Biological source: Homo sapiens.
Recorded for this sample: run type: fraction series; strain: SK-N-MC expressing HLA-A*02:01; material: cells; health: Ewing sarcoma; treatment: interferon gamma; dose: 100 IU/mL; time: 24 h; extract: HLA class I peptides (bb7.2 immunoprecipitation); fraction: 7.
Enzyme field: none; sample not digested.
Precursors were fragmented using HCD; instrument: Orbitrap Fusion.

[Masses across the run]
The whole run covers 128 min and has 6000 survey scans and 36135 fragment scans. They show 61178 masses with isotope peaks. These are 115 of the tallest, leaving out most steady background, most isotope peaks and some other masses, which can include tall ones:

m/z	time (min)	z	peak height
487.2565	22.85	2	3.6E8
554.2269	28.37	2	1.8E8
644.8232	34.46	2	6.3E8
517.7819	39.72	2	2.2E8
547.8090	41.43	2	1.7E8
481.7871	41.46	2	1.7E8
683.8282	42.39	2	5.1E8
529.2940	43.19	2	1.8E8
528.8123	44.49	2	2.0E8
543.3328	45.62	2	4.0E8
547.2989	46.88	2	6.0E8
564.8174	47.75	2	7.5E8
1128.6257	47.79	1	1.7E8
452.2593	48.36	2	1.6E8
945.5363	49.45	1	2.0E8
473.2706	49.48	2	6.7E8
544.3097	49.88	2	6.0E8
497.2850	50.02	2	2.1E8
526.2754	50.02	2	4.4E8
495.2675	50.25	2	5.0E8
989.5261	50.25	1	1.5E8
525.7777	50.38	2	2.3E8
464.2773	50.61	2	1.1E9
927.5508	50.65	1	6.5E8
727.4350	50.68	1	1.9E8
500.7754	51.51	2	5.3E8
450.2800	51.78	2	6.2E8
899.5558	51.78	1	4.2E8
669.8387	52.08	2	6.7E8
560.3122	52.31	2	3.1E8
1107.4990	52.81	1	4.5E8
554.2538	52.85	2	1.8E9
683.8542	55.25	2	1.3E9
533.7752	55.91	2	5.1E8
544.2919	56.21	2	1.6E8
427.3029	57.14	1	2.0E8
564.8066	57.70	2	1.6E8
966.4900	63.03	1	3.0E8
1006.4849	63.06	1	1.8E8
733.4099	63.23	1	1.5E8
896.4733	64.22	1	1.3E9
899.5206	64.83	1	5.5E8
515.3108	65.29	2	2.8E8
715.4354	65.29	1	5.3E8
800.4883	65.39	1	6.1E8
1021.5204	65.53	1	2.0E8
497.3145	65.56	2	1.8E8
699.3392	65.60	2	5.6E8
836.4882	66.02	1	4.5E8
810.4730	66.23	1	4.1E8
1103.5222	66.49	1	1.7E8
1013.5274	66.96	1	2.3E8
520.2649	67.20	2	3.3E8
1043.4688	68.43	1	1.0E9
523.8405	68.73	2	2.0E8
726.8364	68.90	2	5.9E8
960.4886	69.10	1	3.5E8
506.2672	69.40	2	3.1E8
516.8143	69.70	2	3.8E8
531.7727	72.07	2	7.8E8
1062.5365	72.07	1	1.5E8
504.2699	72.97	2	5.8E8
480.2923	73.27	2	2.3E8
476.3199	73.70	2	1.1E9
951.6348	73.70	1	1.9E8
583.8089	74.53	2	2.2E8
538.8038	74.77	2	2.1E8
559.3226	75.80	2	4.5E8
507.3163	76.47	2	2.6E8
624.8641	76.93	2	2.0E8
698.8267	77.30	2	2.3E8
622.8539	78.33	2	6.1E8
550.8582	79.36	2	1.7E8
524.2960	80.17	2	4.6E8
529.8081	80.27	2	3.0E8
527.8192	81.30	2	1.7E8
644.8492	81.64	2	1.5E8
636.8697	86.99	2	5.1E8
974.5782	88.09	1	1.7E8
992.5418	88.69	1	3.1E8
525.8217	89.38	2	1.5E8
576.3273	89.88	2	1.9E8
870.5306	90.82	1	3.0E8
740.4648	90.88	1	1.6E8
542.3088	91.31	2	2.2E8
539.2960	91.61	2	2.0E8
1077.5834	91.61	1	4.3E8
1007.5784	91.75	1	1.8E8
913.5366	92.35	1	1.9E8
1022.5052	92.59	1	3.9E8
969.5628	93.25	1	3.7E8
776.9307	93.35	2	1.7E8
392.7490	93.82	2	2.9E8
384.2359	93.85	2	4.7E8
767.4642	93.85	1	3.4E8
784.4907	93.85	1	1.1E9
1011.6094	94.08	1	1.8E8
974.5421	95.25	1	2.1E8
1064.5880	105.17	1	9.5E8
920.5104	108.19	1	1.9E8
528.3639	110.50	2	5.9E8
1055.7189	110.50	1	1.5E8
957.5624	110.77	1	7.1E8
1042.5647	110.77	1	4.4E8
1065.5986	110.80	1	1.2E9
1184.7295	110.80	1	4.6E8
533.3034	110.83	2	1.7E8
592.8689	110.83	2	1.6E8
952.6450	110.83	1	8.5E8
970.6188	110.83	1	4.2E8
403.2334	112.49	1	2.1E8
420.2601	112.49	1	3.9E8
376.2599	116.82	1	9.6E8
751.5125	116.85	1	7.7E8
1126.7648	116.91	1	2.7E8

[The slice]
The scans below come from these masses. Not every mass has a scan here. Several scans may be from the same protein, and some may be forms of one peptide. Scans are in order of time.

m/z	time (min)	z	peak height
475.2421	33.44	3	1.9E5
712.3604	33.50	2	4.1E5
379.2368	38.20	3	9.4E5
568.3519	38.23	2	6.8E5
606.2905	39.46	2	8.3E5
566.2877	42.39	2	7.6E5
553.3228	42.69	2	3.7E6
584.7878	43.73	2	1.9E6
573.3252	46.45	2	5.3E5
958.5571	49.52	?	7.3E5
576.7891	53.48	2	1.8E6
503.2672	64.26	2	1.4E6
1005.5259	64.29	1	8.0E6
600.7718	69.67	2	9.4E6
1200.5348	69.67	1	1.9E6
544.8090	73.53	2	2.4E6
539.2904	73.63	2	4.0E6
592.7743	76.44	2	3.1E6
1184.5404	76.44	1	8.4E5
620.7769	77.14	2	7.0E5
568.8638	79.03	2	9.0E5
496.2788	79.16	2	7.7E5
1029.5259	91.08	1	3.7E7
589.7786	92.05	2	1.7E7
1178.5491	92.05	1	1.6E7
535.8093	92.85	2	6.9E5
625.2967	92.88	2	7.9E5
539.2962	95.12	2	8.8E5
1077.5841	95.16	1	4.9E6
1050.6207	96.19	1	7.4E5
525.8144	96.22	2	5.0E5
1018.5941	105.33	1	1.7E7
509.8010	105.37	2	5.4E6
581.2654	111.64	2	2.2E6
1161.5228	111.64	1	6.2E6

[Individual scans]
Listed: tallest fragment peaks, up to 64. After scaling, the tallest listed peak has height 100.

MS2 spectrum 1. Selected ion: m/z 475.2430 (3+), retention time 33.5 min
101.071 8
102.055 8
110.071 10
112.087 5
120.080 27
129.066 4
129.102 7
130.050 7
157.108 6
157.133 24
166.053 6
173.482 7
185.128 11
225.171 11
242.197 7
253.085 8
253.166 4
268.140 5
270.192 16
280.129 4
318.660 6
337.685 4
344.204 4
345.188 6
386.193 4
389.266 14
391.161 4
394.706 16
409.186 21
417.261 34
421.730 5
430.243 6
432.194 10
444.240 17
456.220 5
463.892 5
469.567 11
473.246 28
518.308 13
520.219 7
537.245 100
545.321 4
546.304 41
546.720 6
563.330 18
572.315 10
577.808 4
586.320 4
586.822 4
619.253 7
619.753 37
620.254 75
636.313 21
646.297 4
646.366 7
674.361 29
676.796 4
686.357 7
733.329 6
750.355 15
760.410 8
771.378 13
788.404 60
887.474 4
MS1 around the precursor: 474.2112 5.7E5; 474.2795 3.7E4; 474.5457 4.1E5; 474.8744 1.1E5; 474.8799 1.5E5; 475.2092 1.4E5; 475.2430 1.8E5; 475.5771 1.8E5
Possible peptides:
1. RLFEQNVQRSM(+15.99) | 99%
Annotation: 101.071 (immonium Q) | 102.055 (immonium E) | 112.087 (immonium R-NH3) | 120.080 (immonium F) | 166.053 (y_1) | 242.197 (a_2) | 253.085 (y_2) | 253.166 (b_2-NH3) | 270.192 (b_2) | 318.660 (y_5++) | 337.685 (b_5++) | 345.188 (y_3-CH4SO) | 386.193 (b_6-NH3++) | 389.266 (a_3) | 394.706 (b_6++) | 409.186 (y_3) | 417.261 (b_3) | 444.240 (b_7++) | 469.567 (prec-NH3+++) | 473.246 (y_4-CH4SO) | 518.308 (a_4) | 520.219 (y_4-NH3) | 537.245 (y_4) | 546.304 (b_4) | 572.315 (y_5-CH4SO) | 577.808 (b_9-NH3++) | 586.320 (b_9++) | 586.822 (b_9++ 13C) | 636.313 (y_5) | 646.366 (a_5) | 674.361 (b_5) | 686.357 (y_6-CH4SO) | 733.329 (y_6-NH3) | 750.355 (y_6) | 760.410 (a_6) | 771.378 (b_6-NH3) | 788.404 (b_6) | 887.474 (b_7)

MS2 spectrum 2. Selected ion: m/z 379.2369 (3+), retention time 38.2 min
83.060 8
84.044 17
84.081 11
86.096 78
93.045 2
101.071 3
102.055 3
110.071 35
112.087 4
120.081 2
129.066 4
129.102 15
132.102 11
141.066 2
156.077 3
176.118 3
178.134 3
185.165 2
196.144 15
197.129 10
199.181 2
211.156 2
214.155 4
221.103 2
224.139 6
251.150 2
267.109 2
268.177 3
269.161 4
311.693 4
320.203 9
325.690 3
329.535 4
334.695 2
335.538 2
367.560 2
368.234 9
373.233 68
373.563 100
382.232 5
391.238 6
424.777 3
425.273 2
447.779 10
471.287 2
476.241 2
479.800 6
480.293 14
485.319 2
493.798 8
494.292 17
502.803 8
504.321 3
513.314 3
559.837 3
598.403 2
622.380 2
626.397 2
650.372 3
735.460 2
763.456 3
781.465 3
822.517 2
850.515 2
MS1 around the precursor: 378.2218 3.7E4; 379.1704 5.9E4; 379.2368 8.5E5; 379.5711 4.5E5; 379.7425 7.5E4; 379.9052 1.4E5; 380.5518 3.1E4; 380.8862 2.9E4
Possible peptides:
1. QLIKRVEHL | 99%
Annotation: 84.044 (immonium E-H2O) | 84.081 (immonium K-NH3) | 86.096 (immonium L/I) | 101.071 (a_1) | 102.055 (immonium E) | 110.071 (immonium H) | 112.087 (immonium R-NH3) | 132.102 (y_1) | 214.155 (a_2) | 224.139 (b_2-H2O) | 251.150 (y_2-H2O) | 267.109 (internal EH) | 269.161 (y_2) | 373.233 (prec-H2O+++) | 373.563 (prec-NH3+++) | 382.232 (y_6-H2O++) | 391.238 (y_6++) | 425.273 (b_7-H2O++) | 447.779 (y_7++) | 493.798 (b_8-H2O++) | 494.292 (b_8-NH3++) | 502.803 (b_8++) | 504.321 (y_8++) | 513.314 (internal KRVE) | 763.456 (y_6-H2O) | 781.465 (y_6) | 850.515 (b_7-NH3)

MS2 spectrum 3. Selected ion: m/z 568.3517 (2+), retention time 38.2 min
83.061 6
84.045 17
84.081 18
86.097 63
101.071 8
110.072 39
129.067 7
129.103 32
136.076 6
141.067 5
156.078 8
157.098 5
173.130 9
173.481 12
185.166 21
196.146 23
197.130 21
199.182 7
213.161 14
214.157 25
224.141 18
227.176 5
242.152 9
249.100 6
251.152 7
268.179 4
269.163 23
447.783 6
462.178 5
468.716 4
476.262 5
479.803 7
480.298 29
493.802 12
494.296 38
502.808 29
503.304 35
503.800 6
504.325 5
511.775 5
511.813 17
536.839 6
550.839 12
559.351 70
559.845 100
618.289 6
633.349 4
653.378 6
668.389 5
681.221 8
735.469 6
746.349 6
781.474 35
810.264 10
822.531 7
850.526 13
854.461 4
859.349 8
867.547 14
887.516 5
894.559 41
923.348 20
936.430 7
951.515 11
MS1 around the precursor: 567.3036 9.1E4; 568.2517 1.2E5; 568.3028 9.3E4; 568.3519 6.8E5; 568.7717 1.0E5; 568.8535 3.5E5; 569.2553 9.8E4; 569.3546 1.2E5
Same neutral mass as scan 2, at another charge and at about the same time. Recurring here: scan 2's b_8++, y_2, y_6, y_7++ and y_8++.
Possible peptides:
1. QLIKRVEHL | 99%
Annotation: 84.045 (immonium E-H2O) | 84.081 (immonium K-NH3) | 86.097 (immonium L/I) | 101.071 (a_1) | 110.072 (immonium H) | 199.182 (internal LI-CO) | 214.157 (a_2) | 224.141 (b_2-H2O) | 227.176 (internal LI) | 242.152 (b_2) | 251.152 (y_2-H2O) | 269.163 (y_2) | 447.783 (y_7++) | 493.802 (b_8-H2O++) | 494.296 (b_8-NH3++) | 502.808 (b_8++) | 504.325 (y_8++) | 559.351 (prec-H2O++) | 559.845 (prec-NH3++) | 653.378 (y_5) | 781.474 (y_6) | 850.526 (b_7-NH3) | 867.547 (b_7) | 894.559 (y_7)

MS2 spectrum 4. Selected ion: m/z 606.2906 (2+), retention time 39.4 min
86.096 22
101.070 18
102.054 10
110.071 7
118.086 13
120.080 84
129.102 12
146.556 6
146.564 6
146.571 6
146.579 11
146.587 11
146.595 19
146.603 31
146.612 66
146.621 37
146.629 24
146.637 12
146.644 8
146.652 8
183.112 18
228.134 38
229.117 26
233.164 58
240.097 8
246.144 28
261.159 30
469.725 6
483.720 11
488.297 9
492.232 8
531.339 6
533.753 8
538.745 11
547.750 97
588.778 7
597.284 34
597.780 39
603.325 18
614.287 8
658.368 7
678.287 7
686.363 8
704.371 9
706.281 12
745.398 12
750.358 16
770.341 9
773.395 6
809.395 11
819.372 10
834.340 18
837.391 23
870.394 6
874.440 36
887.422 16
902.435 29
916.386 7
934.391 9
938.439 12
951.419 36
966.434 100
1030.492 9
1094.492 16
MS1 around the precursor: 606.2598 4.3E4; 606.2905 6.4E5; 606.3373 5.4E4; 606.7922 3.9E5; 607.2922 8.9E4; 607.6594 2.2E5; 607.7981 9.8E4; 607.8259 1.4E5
Possible peptides:
1. FLARDM(+15.99)SEQV | 99%
Annotation: 86.096 (immonium L/I) | 101.070 (immonium Q) | 102.054 (immonium E) | 118.086 (y_1) | 120.080 (immonium F) | 228.134 (y_2-H2O) | 229.117 (y_2-NH3) | 233.164 (a_2) | 246.144 (y_2) | 261.159 (b_2) | 483.720 (b_8++) | 488.297 (b_4) | 538.745 (b_9-H2O++) | 547.750 (b_9++) | 597.284 (prec-H2O++) | 597.780 (prec-NH3++) | 603.325 (b_5) | 686.363 (b_6-CH4SO) | 750.358 (b_6) | 773.395 (b_7-CH4SO) | 809.395 (a_7) | 837.391 (b_7) | 887.422 (y_8-CH4SO) | 902.435 (b_8-CH4SO) | 934.391 (y_8-NH3) | 938.439 (a_8) | 951.419 (y_8) | 966.434 (b_8) | 1030.492 (b_9-CH4SO) | 1094.492 (b_9)

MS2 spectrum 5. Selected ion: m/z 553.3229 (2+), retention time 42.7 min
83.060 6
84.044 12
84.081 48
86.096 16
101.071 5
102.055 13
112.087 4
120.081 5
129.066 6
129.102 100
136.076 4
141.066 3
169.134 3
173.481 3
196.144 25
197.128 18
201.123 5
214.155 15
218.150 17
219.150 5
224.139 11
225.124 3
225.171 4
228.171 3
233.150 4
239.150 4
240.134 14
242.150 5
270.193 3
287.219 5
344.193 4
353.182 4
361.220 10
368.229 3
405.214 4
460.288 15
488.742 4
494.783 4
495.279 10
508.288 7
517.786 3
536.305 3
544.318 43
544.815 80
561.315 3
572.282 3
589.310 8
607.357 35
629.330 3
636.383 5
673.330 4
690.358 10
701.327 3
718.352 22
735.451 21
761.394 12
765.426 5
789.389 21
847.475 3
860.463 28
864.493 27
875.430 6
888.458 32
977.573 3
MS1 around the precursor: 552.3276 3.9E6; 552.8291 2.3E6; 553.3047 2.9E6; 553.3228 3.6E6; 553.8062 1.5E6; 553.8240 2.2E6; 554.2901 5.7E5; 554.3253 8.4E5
Possible peptides:
1. QLEKFVRSV | 99%
Annotation: 84.044 (immonium E-H2O) | 84.081 (immonium K-NH3) | 86.096 (immonium L/I) | 101.071 (a_1) | 102.055 (immonium E) | 112.087 (immonium R-NH3) | 120.081 (immonium F) | 214.155 (a_2) | 224.139 (b_2-H2O) | 225.124 (b_2-NH3) | 242.150 (b_2) | 344.193 (y_3-NH3) | 353.182 (b_3-H2O) | 361.220 (y_3) | 368.229 (y_6++) | 405.214 (internal EKF) | 460.288 (y_4) | 494.783 (b_8++) | 544.318 (prec-H2O++) | 607.357 (y_5) | 629.330 (b_5-NH3) | 735.451 (y_6) | 847.475 (y_7-NH3) | 864.493 (y_7) | 977.573 (y_8)

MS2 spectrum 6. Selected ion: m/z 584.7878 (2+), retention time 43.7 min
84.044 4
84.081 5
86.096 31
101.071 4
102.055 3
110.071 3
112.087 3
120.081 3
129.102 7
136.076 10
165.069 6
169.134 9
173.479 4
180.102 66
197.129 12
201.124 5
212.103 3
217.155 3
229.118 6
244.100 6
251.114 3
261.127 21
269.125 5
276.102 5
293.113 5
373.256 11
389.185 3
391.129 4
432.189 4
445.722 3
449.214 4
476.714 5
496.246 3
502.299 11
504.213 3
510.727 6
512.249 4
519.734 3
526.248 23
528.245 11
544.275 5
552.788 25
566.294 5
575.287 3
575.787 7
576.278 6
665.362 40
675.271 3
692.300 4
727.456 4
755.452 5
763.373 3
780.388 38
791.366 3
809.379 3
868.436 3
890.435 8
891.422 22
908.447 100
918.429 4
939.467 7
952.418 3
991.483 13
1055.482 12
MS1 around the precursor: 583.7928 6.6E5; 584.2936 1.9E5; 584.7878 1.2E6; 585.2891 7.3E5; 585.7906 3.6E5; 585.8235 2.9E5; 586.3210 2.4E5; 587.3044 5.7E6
Possible peptides:
1. IM(+15.99)QDYERVV | 99%
Annotation: 84.044 (immonium E-H2O) | 86.096 (immonium L/I) | 101.071 (immonium Q) | 102.055 (immonium E) | 112.087 (immonium R-NH3) | 136.076 (immonium Y) | 197.129 (b_2-CH4SO) | 217.155 (y_2) | 261.127 (b_2) | 276.102 (internal M(+15.99)Q) | 293.113 (internal YE) | 373.256 (y_3) | 389.185 (b_3) | 391.129 (internal M(+15.99)QD) | 445.722 (y_7-H2O++) | 449.214 (internal YER) | 476.714 (b_7++) | 496.246 (y_8-CH4SO++) | 502.299 (y_4) | 504.213 (b_4) | 519.734 (y_8-NH3++) | 526.248 (b_8++) | 528.245 (y_8++) | 552.788 (prec-CH4SO++) | 575.787 (prec-H2O++) | 576.278 (prec-NH3++) | 665.362 (y_5) | 780.388 (y_6) | 890.435 (y_7-H2O) | 891.422 (y_7-NH3) | 908.447 (y_7) | 952.418 (b_7) | 991.483 (y_8-CH4SO) | 1055.482 (y_8)

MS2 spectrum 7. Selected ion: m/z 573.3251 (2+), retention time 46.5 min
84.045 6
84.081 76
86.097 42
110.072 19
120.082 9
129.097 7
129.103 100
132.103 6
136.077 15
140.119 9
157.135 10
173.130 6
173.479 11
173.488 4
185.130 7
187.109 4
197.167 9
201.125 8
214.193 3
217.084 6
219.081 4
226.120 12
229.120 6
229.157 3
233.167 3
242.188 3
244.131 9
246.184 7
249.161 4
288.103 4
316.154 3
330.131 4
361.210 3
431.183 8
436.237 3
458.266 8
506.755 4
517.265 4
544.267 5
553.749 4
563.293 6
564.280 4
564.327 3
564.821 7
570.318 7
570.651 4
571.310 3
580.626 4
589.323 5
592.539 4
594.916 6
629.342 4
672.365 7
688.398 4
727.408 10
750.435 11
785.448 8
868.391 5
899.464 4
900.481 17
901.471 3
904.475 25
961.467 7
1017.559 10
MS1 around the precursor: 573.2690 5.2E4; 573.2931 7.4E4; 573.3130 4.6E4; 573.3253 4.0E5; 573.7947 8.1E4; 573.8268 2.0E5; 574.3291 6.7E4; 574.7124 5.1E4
Possible peptides:
1. KITDVDIDKV | 99%
Annotation: 84.081 (immonium K-NH3) | 86.097 (immonium L/I) | 214.193 (a_2) | 229.157 (y_2-NH3) | 242.188 (b_2) | 246.184 (y_2) | 316.154 (internal TDV) | 330.131 (internal DVD) | 361.210 (y_3) | 431.183 (internal TDVD) | 458.266 (b_4) | 564.327 (prec-H2O++) | 564.821 (prec-NH3++) | 571.310 (y_5-H2O) | 589.323 (y_5) | 672.365 (b_6) | 688.398 (y_6) | 785.448 (b_7) | 900.481 (b_8) | 904.475 (y_8) | 1017.559 (y_9)

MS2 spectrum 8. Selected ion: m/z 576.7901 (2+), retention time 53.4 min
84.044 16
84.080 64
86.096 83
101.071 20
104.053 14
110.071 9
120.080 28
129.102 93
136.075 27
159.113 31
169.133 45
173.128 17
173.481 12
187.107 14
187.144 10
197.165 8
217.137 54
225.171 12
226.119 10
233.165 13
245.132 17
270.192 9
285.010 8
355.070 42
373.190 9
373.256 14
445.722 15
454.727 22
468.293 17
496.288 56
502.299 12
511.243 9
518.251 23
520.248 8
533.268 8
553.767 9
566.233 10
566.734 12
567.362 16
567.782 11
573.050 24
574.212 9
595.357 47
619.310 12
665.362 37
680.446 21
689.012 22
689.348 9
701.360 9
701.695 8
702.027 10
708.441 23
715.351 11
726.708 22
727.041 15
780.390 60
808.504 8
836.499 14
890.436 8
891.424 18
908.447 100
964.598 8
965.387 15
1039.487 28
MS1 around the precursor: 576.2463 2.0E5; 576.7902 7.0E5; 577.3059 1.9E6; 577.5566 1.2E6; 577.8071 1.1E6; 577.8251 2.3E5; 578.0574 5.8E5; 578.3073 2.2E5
Against scan 6, this peptide measures about 16.00 Da lighter. Recurring here: that scan's y_3, y_4, y_5, y_6 and y_7. Shifted by that mass, divided by the ion's charge: scan 6's b_2 to 245.132, b_3 to 373.190, b_8++ to 518.251, y_8 to 1039.487, y_8++ to 520.248.
Possible peptides:
1. IMQDYERVV | 99%
Annotation: 84.044 (immonium E-H2O) | 86.096 (immonium L/I) | 101.071 (immonium Q) | 104.053 (immonium M) | 136.075 (immonium Y) | 217.137 (a_2) | 245.132 (b_2) | 373.190 (b_3) | 373.256 (y_3) | 445.722 (y_7-H2O++) | 454.727 (y_7++) | 502.299 (y_4) | 511.243 (y_8-H2O++) | 518.251 (b_8++) | 520.248 (y_8++) | 567.782 (prec-H2O++) | 665.362 (y_5) | 780.390 (y_6) | 890.436 (y_7-H2O) | 891.424 (y_7-NH3) | 908.447 (y_7) | 1039.487 (y_8)

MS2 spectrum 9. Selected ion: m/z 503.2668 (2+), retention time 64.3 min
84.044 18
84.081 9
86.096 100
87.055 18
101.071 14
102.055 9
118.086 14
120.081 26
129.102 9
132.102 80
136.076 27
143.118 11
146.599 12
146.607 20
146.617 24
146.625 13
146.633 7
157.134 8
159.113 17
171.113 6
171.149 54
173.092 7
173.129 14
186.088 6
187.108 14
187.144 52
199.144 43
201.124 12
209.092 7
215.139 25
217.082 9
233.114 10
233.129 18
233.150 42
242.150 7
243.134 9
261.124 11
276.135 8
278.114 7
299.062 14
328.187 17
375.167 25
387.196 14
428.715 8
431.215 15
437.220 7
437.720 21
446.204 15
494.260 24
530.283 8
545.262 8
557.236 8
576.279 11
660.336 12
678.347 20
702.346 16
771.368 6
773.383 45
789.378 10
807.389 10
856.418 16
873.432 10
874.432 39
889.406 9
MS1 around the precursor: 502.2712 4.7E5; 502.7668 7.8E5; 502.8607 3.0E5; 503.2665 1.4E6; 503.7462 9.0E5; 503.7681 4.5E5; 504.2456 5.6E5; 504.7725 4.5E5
Possible peptides:
1. VVEPYNATL | 99%
Annotation: 84.044 (immonium E-H2O) | 86.096 (immonium L/I) | 87.055 (immonium N) | 102.055 (immonium E) | 132.102 (y_1) | 136.076 (immonium Y) | 171.149 (a_2) | 173.092 (internal AT) | 186.088 (internal NA) | 199.144 (b_2) | 215.139 (y_2-H2O) | 233.129 (internal PY-CO) | 233.150 (y_2) | 261.124 (internal PY) | 278.114 (internal YN) | 328.187 (b_3) | 375.167 (internal PYN) | 446.204 (internal PYNA) | 494.260 (prec-H2O++) | 660.336 (y_6-H2O) | 678.347 (y_6) | 702.346 (b_6) | 773.383 (b_7) | 789.378 (y_7-H2O) | 807.389 (y_7) | 856.418 (b_8-H2O) | 874.432 (b_8)

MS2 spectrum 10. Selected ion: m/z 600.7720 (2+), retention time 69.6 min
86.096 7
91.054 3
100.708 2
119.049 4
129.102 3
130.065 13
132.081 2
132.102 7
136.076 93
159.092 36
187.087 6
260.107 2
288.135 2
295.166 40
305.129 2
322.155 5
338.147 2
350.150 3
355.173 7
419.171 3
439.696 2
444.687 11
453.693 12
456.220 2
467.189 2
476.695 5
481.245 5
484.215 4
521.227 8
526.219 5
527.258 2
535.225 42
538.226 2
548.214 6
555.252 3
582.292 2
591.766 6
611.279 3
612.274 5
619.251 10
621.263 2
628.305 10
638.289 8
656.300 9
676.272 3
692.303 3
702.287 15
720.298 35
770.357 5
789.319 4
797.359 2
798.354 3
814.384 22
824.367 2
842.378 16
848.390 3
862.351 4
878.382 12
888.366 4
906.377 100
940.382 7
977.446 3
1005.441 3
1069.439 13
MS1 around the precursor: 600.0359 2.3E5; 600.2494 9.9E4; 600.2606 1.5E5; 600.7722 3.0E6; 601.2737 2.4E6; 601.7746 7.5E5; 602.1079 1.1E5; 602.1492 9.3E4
Possible peptides:
1. RM(+15.99)DEATWYL | 99%
Annotation: 86.096 (immonium L/I) | 132.102 (y_1) | 136.076 (immonium Y) | 159.092 (immonium W) | 288.135 (internal TW) | 295.166 (y_2) | 322.155 (internal WY-CO) | 350.150 (internal WY) | 355.173 (b_3-CH4SO) | 419.171 (b_3) | 444.687 (b_7-H2O++) | 453.693 (b_7++) | 481.245 (y_3) | 484.215 (b_4-CH4SO) | 526.219 (b_8-H2O++) | 535.225 (b_8++) | 548.214 (b_4) | 555.252 (b_5-CH4SO) | 582.292 (y_4) | 591.766 (prec-H2O++) | 619.251 (b_5) | 656.300 (b_6-CH4SO) | 692.303 (a_6) | 702.287 (b_6-H2O) | 720.298 (b_6) | 842.378 (b_7-CH4SO) | 878.382 (a_7) | 888.366 (b_7-H2O) | 906.377 (b_7) | 1005.441 (b_8-CH4SO) | 1069.439 (b_8)

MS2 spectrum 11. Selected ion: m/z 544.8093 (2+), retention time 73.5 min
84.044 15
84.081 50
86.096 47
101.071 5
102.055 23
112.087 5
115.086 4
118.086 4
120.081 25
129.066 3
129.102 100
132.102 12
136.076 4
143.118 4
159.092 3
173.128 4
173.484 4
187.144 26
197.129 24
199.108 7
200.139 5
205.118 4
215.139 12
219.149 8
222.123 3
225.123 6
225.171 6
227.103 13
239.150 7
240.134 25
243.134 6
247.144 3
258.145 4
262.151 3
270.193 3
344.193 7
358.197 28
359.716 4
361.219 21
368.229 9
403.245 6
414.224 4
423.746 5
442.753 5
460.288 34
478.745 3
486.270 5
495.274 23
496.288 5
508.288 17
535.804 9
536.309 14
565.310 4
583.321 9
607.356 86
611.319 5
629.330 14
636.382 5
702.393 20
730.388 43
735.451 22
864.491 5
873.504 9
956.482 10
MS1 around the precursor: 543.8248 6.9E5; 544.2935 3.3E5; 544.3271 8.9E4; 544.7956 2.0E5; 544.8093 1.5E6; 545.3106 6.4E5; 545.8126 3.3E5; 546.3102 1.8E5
Compared with scan 5, this peptide measures about 17.03 Da lighter. Shared peaks include scan 5's y_3, y_4, y_5, y_6, y_6++ and y_7. Shifted by that mass, divided by the ion's charge: scan 5's b_2 to 225.123, b_8++ to 486.270.
Possible peptides:
1. (-17.03)-QLEKFVRSV | 99%
Annotation: 84.044 (a_1) | 84.081 (immonium K-NH3) | 86.096 (immonium L/I) | 101.071 (immonium Q) | 102.055 (immonium E) | 112.087 (immonium R-NH3) | 118.086 (y_1) | 120.081 (immonium F) | 197.129 (a_2) | 205.118 (y_2) | 225.123 (b_2) | 344.193 (y_3-NH3) | 359.716 (y_6-NH3++) | 361.219 (y_3) | 368.229 (y_6++) | 403.245 (internal FVR) | 423.746 (y_7-H2O++) | 442.753 (b_7++) | 460.288 (y_4) | 486.270 (b_8++) | 535.804 (prec-H2O++) | 607.356 (y_5) | 611.319 (b_5-H2O) | 629.330 (b_5) | 735.451 (y_6) | 864.491 (y_7)

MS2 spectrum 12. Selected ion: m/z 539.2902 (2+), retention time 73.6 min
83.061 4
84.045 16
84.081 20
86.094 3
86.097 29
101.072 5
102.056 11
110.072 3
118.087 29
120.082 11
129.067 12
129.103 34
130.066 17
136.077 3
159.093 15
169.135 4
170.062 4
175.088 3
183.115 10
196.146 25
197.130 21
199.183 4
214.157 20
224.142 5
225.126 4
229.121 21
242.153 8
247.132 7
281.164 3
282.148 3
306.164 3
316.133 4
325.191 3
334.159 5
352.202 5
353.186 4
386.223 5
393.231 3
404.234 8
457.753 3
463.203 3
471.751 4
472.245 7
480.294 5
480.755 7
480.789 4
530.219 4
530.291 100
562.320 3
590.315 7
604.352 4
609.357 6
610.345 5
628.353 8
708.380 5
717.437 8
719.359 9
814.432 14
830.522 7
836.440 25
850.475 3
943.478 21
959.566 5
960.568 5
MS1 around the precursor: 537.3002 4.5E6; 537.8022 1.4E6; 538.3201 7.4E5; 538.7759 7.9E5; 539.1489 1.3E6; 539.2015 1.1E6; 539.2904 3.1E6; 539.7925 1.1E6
Possible peptides:
1. QIGAKFWEV | 99%
Annotation: 84.045 (immonium E-H2O) | 84.081 (immonium K-NH3) | 86.097 (immonium L/I) | 101.072 (a_1) | 102.056 (immonium E) | 118.087 (y_1) | 120.082 (immonium F) | 129.067 (internal GA) | 159.093 (immonium W) | 214.157 (a_2) | 224.142 (b_2-H2O) | 225.126 (b_2-NH3) | 229.121 (y_2-H2O) | 242.153 (b_2) | 247.132 (y_2) | 281.164 (b_3-H2O) | 282.148 (b_3-NH3) | 306.164 (internal FW-CO) | 316.133 (internal WE) | 334.159 (internal FW) | 352.202 (b_4-H2O) | 353.186 (b_4-NH3) | 404.234 (internal GAKF) | 463.203 (internal FWE) | 471.751 (b_8-H2O++) | 472.245 (b_8-NH3++) | 480.294 (b_5-H2O) | 480.755 (b_8++) | 530.291 (prec-H2O++) | 628.353 (b_6-NH3) | 708.380 (y_5) | 814.432 (b_7-NH3) | 836.440 (y_7) | 943.478 (b_8-NH3)

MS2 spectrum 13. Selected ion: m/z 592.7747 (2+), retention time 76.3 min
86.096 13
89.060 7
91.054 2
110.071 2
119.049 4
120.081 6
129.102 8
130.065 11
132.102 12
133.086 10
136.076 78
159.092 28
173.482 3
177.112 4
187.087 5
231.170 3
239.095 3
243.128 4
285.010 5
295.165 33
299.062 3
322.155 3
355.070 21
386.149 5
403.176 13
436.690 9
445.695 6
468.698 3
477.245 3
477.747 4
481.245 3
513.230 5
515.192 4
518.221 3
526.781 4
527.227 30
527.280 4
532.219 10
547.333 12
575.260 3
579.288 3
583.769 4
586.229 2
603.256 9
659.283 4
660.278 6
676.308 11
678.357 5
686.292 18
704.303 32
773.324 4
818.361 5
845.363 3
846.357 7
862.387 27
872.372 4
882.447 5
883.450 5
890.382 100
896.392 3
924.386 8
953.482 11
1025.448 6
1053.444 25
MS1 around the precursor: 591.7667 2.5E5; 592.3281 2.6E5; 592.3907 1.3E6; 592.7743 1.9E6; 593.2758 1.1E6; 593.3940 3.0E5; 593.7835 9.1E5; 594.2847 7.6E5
Relative to scan 10, this peptide measures about 15.99 Da lighter. Shared peaks include scan 10's y_1, y_2 and y_3. Shifted by that mass: scan 10's b_3 to 403.176, b_4 to 532.219, b_5 to 603.256, b_6 to 704.303, b_7 to 890.382.
Possible peptides:
1. RMDEATWYL | 99%
Annotation: 86.096 (immonium L/I) | 132.102 (y_1) | 136.076 (immonium Y) | 159.092 (immonium W) | 295.165 (y_2) | 386.149 (b_3-NH3) | 403.176 (b_3) | 436.690 (b_7-H2O++) | 445.695 (b_7++) | 481.245 (y_3) | 515.192 (b_4-NH3) | 518.221 (b_8-H2O++) | 527.227 (b_8++) | 532.219 (b_4) | 575.260 (a_5) | 583.769 (prec-H2O++) | 586.229 (b_5-NH3) | 603.256 (b_5) | 676.308 (a_6) | 686.292 (b_6-H2O) | 704.303 (b_6) | 862.387 (a_7) | 872.372 (b_7-H2O) | 890.382 (b_7) | 1025.448 (a_8) | 1053.444 (b_8)

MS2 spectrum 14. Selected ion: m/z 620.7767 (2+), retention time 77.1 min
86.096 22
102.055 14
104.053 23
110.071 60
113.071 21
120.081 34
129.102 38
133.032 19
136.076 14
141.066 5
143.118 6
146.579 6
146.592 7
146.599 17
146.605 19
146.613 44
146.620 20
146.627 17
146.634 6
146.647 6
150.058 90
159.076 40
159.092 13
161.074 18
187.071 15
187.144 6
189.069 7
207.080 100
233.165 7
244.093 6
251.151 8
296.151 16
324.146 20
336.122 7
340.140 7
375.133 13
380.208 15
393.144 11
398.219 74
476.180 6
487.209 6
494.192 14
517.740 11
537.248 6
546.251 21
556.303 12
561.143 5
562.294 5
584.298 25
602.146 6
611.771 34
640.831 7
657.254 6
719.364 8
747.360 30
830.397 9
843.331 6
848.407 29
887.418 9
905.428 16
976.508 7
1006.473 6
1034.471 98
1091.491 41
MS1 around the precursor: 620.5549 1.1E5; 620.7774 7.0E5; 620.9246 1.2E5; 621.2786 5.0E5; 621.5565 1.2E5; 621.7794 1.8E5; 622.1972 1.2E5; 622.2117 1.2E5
Possible peptides:
1. FLHWYTGEGM | 99%
Annotation: 86.096 (immonium L/I) | 102.055 (immonium E) | 104.053 (immonium M) | 110.071 (immonium H) | 120.081 (immonium F) | 136.076 (immonium Y) | 141.066 (internal TG-H2O) | 150.058 (y_1) | 159.076 (internal TG) | 159.092 (immonium W) | 187.071 (internal GE) | 189.069 (y_2-H2O) | 207.080 (y_2) | 233.165 (a_2) | 244.093 (internal GEG) | 251.151 (internal LH) | 296.151 (internal HW-CO) | 324.146 (internal HW) | 336.122 (y_3) | 375.133 (y_4-H2O) | 380.208 (b_3-H2O) | 393.144 (y_4) | 398.219 (b_3) | 476.180 (y_5-H2O) | 487.209 (internal HWY) | 494.192 (y_5) | 517.740 (b_8++) | 537.248 (b_9-H2O++) | 546.251 (b_9++) | 556.303 (a_4) | 584.298 (b_4) | 611.771 (prec-H2O++) | 657.254 (y_6) | 719.364 (a_5) | 747.360 (b_5) | 830.397 (b_6-H2O) | 843.331 (y_7) | 848.407 (b_6) | 887.418 (b_7-H2O) | 905.428 (b_7) | 1006.473 (a_8) | 1034.471 (b_8) | 1091.491 (b_9)

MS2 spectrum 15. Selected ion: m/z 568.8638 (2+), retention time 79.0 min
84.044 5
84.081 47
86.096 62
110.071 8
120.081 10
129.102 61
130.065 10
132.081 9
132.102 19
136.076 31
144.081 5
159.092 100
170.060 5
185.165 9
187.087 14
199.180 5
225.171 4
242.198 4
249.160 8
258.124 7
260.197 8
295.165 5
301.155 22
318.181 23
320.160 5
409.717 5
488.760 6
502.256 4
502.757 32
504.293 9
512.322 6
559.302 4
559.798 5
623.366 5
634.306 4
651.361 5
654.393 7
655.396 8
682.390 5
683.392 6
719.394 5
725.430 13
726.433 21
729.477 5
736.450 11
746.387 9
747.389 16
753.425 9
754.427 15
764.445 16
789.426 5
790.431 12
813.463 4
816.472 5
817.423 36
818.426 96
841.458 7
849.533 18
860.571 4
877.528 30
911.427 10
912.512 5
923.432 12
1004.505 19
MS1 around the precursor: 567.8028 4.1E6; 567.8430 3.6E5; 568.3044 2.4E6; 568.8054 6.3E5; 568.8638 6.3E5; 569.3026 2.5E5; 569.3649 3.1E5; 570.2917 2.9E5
Possible peptides:
1. YLARFLIKL | 99%
Annotation: 84.081 (immonium K-NH3) | 86.096 (immonium L/I) | 120.081 (immonium F) | 132.102 (y_1) | 136.076 (immonium Y) | 249.160 (a_2) | 260.197 (y_2) | 504.293 (b_4) | 623.366 (a_5) | 651.361 (b_5) | 736.450 (a_6) | 764.445 (b_6) | 849.533 (a_7) | 860.571 (y_7) | 877.528 (b_7)

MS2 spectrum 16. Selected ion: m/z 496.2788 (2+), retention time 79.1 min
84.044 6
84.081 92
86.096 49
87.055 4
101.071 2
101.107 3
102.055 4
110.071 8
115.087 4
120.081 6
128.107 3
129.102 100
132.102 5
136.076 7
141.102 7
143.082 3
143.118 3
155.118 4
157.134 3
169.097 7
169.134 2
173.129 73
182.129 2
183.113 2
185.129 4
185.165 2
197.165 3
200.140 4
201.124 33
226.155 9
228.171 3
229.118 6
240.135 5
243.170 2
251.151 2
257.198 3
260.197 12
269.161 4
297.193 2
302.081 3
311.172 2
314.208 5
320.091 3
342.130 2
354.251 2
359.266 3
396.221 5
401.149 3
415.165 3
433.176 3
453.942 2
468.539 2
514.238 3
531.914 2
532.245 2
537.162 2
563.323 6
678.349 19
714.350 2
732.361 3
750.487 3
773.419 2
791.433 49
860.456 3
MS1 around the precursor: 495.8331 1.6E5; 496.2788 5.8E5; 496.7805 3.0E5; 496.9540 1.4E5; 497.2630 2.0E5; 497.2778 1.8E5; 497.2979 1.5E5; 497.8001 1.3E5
Possible peptides:
1. SLLDCTVKI | 99%
Annotation: 84.081 (immonium K-NH3) | 86.096 (immonium L/I) | 101.107 (immonium K) | 132.102 (y_1) | 173.129 (a_2) | 183.113 (b_2-H2O) | 201.124 (b_2) | 228.171 (internal VK) | 229.118 (internal LD) | 243.170 (y_2-NH3) | 260.197 (y_2) | 302.081 (internal DCT-H2O) | 314.208 (b_3) | 320.091 (internal DCT) | 359.266 (y_3) | 396.221 (y_7++) | 433.176 (internal LDCT) | 514.238 (b_5-H2O) | 532.245 (b_5) | 563.323 (y_5) | 678.349 (y_6) | 714.350 (b_7-H2O) | 732.361 (b_7) | 773.419 (y_7-H2O) | 791.433 (y_7) | 860.456 (b_8)

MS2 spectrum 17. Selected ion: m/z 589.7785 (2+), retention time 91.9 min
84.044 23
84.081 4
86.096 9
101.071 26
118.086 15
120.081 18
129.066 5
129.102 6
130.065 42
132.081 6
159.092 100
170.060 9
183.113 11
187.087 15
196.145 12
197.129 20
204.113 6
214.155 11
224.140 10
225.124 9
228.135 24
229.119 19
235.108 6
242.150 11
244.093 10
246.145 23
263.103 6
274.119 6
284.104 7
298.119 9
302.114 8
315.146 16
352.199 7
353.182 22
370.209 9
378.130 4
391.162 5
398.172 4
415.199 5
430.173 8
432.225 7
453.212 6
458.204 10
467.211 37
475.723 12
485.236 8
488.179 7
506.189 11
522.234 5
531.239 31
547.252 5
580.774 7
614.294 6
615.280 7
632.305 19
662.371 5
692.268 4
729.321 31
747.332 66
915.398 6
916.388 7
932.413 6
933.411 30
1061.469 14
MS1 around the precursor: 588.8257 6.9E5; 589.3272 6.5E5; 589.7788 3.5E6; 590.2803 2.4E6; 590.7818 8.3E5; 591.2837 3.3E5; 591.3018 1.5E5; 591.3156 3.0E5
Possible peptides:
1. QLQDFDWQV | 99%
Annotation: 84.044 (immonium Q-NH3) | 86.096 (immonium L/I) | 101.071 (a_1) | 118.086 (y_1) | 120.081 (immonium F) | 159.092 (immonium W) | 214.155 (a_2) | 224.140 (b_2-H2O) | 225.124 (b_2-NH3) | 228.135 (y_2-H2O) | 229.119 (y_2-NH3) | 235.108 (internal DF-CO) | 242.150 (b_2) | 244.093 (internal QD) | 246.145 (y_2) | 263.103 (internal DF) | 274.119 (internal DW-CO) | 302.114 (internal DW) | 315.146 (internal WQ) | 352.199 (b_3-H2O) | 353.182 (b_3-NH3) | 370.209 (b_3) | 378.130 (internal DFD) | 391.162 (internal QDF) | 415.199 (y_3-NH3) | 430.173 (internal DWQ) | 432.225 (y_3) | 485.236 (b_4) | 506.189 (internal QDFD) | 547.252 (y_4) | 580.774 (prec-H2O++) | 614.294 (b_5-H2O) | 615.280 (b_5-NH3) | 632.305 (b_5) | 729.321 (b_6-H2O) | 747.332 (b_6) | 915.398 (b_7-H2O) | 916.388 (b_7-NH3) | 933.411 (b_7) | 1061.469 (b_8)

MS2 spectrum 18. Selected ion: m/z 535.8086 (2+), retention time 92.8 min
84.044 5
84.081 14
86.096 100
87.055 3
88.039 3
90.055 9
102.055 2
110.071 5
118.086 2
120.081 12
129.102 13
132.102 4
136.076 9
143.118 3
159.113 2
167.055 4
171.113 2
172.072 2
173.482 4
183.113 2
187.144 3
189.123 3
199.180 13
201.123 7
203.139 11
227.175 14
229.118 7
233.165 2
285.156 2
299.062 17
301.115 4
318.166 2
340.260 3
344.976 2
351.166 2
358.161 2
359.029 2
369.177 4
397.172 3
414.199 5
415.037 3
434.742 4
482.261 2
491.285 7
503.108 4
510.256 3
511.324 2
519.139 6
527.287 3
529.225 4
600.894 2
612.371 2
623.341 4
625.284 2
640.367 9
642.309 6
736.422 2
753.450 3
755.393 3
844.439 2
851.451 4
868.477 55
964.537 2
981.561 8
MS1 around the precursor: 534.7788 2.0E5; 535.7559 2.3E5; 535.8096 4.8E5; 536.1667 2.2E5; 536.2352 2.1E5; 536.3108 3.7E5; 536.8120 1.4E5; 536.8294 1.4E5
Possible peptides:
1. ILIGNELDLA | 75%
2. ANVELILDIA | 25%
The fragments do not clearly separate these candidates.
Annotation for the leading candidate: 84.044 (immonium E-H2O) | 86.096 (immonium L/I) | 87.055 (immonium N) | 88.039 (immonium D) | 90.055 (y_1) | 102.055 (immonium E) | 143.118 (internal IG-CO) | 171.113 (internal IG) | 172.072 (internal GN) | 199.180 (a_2) | 201.123 (internal LD-CO) | 203.139 (y_2) | 227.175 (b_2) | 229.118 (internal LD) | 285.156 (internal IGN) | 301.115 (internal GNE) | 318.166 (y_3) | 340.260 (b_3) | 358.161 (internal ELD) | 414.199 (internal IGNE) | 511.324 (b_5) | 612.371 (a_6) | 623.341 (b_6-NH3) | 640.367 (b_6) | 736.422 (b_7-NH3) | 753.450 (b_7) | 844.439 (y_8) | 851.451 (b_8-NH3) | 868.477 (b_8) | 964.537 (b_9-NH3) | 981.561 (b_9)

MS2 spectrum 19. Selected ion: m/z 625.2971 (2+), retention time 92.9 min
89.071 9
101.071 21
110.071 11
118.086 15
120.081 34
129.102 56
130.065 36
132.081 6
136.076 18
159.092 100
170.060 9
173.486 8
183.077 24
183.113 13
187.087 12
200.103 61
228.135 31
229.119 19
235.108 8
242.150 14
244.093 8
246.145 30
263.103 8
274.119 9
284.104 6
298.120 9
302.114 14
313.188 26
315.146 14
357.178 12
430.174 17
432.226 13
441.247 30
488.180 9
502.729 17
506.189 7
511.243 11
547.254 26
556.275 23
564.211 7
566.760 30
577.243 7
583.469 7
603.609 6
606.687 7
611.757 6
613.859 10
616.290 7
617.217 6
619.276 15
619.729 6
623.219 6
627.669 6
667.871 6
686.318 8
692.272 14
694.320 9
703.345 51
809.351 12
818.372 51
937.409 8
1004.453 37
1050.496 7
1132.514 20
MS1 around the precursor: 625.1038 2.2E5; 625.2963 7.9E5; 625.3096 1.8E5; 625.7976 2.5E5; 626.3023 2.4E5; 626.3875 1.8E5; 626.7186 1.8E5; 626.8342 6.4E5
Against scan 17, the neutral mass is about 71.04 Da heavier. The peaks in common include scan 17's y_1, y_2, y_3 and y_4. Shifted by that mass: scan 17's b_2 to 313.188 (b_3 here), b_3 to 441.247 (b_4 here), b_4 to 556.275 (b_5 here), b_5 to 703.345 (b_6 here), b_6 to 818.372 (b_7 here).
Possible peptides:
1. AQLQDFDWQV | 99%
Annotation: 101.071 (immonium Q) | 118.086 (y_1) | 120.081 (immonium F) | 159.092 (immonium W) | 183.077 (b_2-NH3) | 200.103 (b_2) | 228.135 (y_2-H2O) | 229.119 (y_2-NH3) | 235.108 (internal DF-CO) | 242.150 (internal QL) | 244.093 (internal QD) | 246.145 (y_2) | 263.103 (internal DF) | 274.119 (internal DW-CO) | 302.114 (internal DW) | 313.188 (b_3) | 315.146 (internal WQ) | 357.178 (internal LQD) | 430.174 (internal DWQ) | 432.226 (y_3) | 441.247 (b_4) | 506.189 (internal QDFD) | 547.254 (y_4) | 556.275 (b_5) | 564.211 (internal DFDW) | 577.243 (internal FDWQ) | 616.290 (prec-H2O++) | 686.318 (b_6-NH3) | 694.320 (y_5) | 703.345 (b_6) | 809.351 (y_6) | 818.372 (b_7) | 937.409 (y_7) | 1004.453 (b_8) | 1050.496 (y_8) | 1132.514 (b_9)

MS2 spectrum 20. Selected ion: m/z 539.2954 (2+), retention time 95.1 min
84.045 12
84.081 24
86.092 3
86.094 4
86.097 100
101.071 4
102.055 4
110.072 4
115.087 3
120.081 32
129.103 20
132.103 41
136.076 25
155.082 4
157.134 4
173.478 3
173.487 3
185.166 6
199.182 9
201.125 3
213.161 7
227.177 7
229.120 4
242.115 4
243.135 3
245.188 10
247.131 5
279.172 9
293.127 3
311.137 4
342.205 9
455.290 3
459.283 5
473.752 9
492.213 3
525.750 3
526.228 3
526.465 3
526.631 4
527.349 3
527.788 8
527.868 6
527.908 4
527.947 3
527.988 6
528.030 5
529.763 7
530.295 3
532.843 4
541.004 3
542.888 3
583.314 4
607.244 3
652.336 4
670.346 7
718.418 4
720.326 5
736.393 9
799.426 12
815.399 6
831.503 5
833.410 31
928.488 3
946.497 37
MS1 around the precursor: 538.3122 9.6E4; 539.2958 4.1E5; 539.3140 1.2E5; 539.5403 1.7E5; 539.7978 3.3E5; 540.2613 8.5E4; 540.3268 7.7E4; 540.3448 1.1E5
Possible peptides:
1. LLDPGSSYLL | 99%
Annotation: 86.097 (immonium L/I) | 132.103 (y_1) | 136.076 (immonium Y) | 155.082 (internal PG) | 199.182 (a_2) | 201.125 (internal LD-CO) | 227.177 (b_2) | 229.120 (internal LD) | 242.115 (internal PGS) | 245.188 (y_2) | 342.205 (b_3) | 492.213 (internal PGSSY) | 530.295 (prec-H2O++) | 583.314 (b_6) | 652.336 (b_7-H2O) | 670.346 (b_7) | 736.393 (y_7) | 815.399 (b_8-H2O) | 833.410 (b_8) | 928.488 (b_9-H2O) | 946.497 (b_9)

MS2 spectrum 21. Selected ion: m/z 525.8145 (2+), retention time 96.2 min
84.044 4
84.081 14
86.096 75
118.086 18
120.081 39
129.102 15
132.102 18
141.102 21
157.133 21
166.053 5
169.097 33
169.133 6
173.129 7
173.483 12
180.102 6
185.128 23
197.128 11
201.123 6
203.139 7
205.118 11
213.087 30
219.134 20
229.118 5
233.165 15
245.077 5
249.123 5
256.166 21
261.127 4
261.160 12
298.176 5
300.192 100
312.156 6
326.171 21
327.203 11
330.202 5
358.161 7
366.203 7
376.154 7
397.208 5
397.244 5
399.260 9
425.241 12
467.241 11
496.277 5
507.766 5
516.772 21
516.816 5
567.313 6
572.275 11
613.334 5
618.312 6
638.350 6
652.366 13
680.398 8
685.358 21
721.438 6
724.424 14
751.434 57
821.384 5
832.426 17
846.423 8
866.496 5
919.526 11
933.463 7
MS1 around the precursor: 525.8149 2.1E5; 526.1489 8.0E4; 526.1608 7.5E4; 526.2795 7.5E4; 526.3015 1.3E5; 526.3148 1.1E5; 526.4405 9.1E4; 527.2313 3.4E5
Possible peptides:
1. ALAAPDIVPAL | 99%
Annotation: 86.096 (immonium L/I) | 132.102 (y_1) | 141.102 (internal AP-CO) | 157.133 (a_2) | 169.097 (internal AP) | 169.133 (internal VP-CO) | 185.128 (b_2) | 197.128 (internal VP) | 201.123 (internal DI-CO) | 203.139 (y_2) | 213.087 (internal PD) | 229.118 (internal DI) | 256.166 (b_3) | 300.192 (y_3) | 326.171 (internal PDI) | 327.203 (b_4) | 397.208 (internal APDI) | 399.260 (y_4) | 425.241 (internal PDIV) | 652.366 (b_7) | 724.424 (y_7) | 751.434 (b_8) | 866.496 (y_9) | 919.526 (b_10)

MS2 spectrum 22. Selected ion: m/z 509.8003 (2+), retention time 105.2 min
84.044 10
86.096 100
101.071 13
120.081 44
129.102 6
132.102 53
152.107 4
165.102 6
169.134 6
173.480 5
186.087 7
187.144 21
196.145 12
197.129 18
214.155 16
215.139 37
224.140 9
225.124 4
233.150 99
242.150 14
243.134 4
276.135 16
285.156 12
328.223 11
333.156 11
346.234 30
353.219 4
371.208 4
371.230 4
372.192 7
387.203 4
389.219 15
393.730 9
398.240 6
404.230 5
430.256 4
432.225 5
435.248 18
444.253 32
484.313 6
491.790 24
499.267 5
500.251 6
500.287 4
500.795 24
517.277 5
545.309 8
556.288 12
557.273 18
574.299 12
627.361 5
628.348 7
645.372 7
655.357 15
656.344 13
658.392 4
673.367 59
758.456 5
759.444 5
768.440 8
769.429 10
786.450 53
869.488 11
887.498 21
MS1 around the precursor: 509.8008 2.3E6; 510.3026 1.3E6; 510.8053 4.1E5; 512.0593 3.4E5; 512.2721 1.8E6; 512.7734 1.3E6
Possible peptides:
1. QLFQGVLTL | 99%
Annotation: 84.044 (immonium Q-NH3) | 86.096 (immonium L/I) | 101.071 (a_1) | 120.081 (immonium F) | 132.102 (y_1) | 186.087 (internal QG) | 214.155 (a_2) | 215.139 (y_2-H2O) | 224.140 (b_2-H2O) | 225.124 (b_2-NH3) | 233.150 (y_2) | 242.150 (b_2) | 276.135 (internal FQ) | 285.156 (internal QGV) | 328.223 (y_3-H2O) | 333.156 (internal FQG) | 346.234 (y_3) | 371.208 (b_3-H2O) | 371.230 (internal GVLT) | 372.192 (b_3-NH3) | 389.219 (b_3) | 398.240 (internal QGVL) | 432.225 (internal FQGV) | 484.313 (y_5-H2O) | 499.267 (b_4-H2O) | 500.251 (b_4-NH3) | 500.795 (prec-H2O++) | 517.277 (b_4) | 556.288 (b_5-H2O) | 557.273 (b_5-NH3) | 574.299 (b_5) | 645.372 (a_6) | 655.357 (b_6-H2O) | 656.344 (b_6-NH3) | 673.367 (b_6) | 758.456 (a_7) | 759.444 (y_7-H2O) | 768.440 (b_7-H2O) | 769.429 (b_7-NH3) | 786.450 (b_7) | 869.488 (b_8-H2O) | 887.498 (b_8)

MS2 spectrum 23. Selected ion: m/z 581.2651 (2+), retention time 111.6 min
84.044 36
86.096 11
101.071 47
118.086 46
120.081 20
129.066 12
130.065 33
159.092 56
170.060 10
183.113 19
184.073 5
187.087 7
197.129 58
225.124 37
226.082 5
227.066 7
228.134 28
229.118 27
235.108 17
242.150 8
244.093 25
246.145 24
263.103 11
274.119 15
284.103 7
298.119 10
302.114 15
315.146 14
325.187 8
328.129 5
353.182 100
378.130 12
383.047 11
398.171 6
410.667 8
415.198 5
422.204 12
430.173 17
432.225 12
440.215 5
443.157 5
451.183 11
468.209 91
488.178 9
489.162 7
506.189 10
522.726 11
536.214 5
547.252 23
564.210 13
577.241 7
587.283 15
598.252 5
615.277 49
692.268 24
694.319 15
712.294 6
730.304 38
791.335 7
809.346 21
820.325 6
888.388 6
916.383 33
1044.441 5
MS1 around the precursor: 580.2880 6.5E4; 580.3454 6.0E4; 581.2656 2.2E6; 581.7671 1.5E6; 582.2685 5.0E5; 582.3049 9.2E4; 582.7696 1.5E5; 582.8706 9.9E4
Compared with scan 17, this peptide measures about 17.03 Da lighter. Shared peaks include scan 17's y_1, y_2, y_3 and y_4. Shifted by that mass: scan 17's b_2 to 225.124, b_3 to 353.182, b_4 to 468.209, b_5 to 615.277, b_6 to 730.304.
Possible peptides:
1. (-17.03)-QLQDFDWQV | 99%
Annotation: 84.044 (a_1) | 86.096 (immonium L/I) | 101.071 (immonium Q) | 118.086 (y_1) | 120.081 (immonium F) | 159.092 (immonium W) | 197.129 (a_2) | 225.124 (b_2) | 228.134 (y_2-H2O) | 229.118 (y_2-NH3) | 235.108 (internal DF-CO) | 242.150 (internal LQ) | 244.093 (internal QD) | 246.145 (y_2) | 263.103 (internal DF) | 274.119 (internal DW-CO) | 302.114 (internal DW) | 315.146 (internal WQ) | 325.187 (a_3) | 353.182 (b_3) | 378.130 (internal DFD) | 415.198 (y_3-NH3) | 430.173 (internal DWQ) | 432.225 (y_3) | 440.215 (a_4) | 451.183 (b_4-NH3) | 468.209 (b_4) | 506.189 (internal QDFD) | 547.252 (y_4) | 564.210 (internal DFDW) | 577.241 (internal FDWQ) | 587.283 (a_5) | 598.252 (b_5-NH3) | 615.277 (b_5) | 694.319 (y_5) | 712.294 (b_6-H2O) | 730.304 (b_6) | 791.335 (y_6-H2O) | 809.346 (y_6) | 888.388 (a_7) | 916.383 (b_7) | 1044.441 (b_8)

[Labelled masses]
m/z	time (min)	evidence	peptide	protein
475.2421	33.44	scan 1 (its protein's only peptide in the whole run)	RLFEQNVQRSM(+15.99)	UBE2M (rests on one peptide)
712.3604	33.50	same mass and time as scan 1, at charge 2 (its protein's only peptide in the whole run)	RLFEQNVQRSM(+15.99)	UBE2M (rests on one peptide)
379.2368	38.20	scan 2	QLIKRVEHL	IFT81
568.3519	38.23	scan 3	QLIKRVEHL	IFT81
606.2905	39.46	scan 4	FLARDM(+15.99)SEQV	MED16
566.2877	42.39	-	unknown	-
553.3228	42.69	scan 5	QLEKFVRSV	DHCR24
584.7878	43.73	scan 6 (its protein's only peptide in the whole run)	IM(+15.99)QDYERVV	VPS18 (rests on one peptide)
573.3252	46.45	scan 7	KITDVDIDKV	MED16
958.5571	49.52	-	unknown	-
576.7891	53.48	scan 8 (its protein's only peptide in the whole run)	IMQDYERVV	VPS18 (rests on one peptide)
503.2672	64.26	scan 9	VVEPYNATL	TUBB (or a close relative)
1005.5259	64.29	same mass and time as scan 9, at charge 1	VVEPYNATL	TUBB (or a close relative)
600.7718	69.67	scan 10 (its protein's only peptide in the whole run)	RM(+15.99)DEATWYL	MAP3K11 (rests on one peptide)
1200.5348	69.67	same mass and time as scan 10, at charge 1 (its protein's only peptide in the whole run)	RM(+15.99)DEATWYL	MAP3K11 (rests on one peptide)
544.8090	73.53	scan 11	(-17.03)-QLEKFVRSV	DHCR24
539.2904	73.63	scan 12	QIGAKFWEV	TUBB (or a close relative)
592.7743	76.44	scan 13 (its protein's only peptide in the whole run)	RMDEATWYL	MAP3K11 (rests on one peptide)
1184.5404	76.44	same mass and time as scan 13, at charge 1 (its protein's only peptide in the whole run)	RMDEATWYL	MAP3K11 (rests on one peptide)
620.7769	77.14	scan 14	FLHWYTGEGM	TUBB (or a close relative)
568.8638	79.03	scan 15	YLARFLIKL	IFT81
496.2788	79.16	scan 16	SLLDCTVKI	WDR3
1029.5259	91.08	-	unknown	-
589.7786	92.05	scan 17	QLQDFDWQV	COMMD8
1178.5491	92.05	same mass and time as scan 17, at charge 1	QLQDFDWQV	COMMD8
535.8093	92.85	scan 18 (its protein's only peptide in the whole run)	ILIGNELDLA (uncertain)	MRPL21, if the peptide is right (rests on one peptide)
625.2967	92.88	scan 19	AQLQDFDWQV	COMMD8
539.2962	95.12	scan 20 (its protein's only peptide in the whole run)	LLDPGSSYLL	PAWR (rests on one peptide)
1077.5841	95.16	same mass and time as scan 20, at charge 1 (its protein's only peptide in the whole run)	LLDPGSSYLL	PAWR (rests on one peptide)
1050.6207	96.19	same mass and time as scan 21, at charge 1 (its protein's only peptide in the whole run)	ALAAPDIVPAL	CAAP1 (rests on one peptide)
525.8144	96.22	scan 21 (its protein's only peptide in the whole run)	ALAAPDIVPAL	CAAP1 (rests on one peptide)
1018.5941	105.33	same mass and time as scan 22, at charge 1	QLFQGVLTL	TNPO3
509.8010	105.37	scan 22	QLFQGVLTL	TNPO3
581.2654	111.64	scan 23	(-17.03)-QLQDFDWQV	COMMD8
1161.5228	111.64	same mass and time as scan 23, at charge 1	(-17.03)-QLQDFDWQV	COMMD8

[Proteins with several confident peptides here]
- Scans 2, 3 and 15: 2 peptides of Intraflagellar transport protein 81 homolog (IFT81, Q8WYA0). These scans cover residues 117-125 and 184-192 of its 676 residues.
- Scans 4 and 7: 2 peptides of Mediator of RNA polymerase II transcription subunit 16 (MED16, Q9Y2X0). These scans cover residues 285-294 and 586-595 of its 877 residues.
- Scans 9, 12 and 14: 3 peptides of Tubulin beta chain (TUBB, P07437). These scans cover residues 15-23, 179-187 and 394-403 of its 444 residues. Each could also come from a close relative.
- Scans 17, 19 and 23: 2 peptides of COMM domain-containing protein 8 (COMMD8, Q9NX08). These scans cover residues 115-124 of its 183 residues.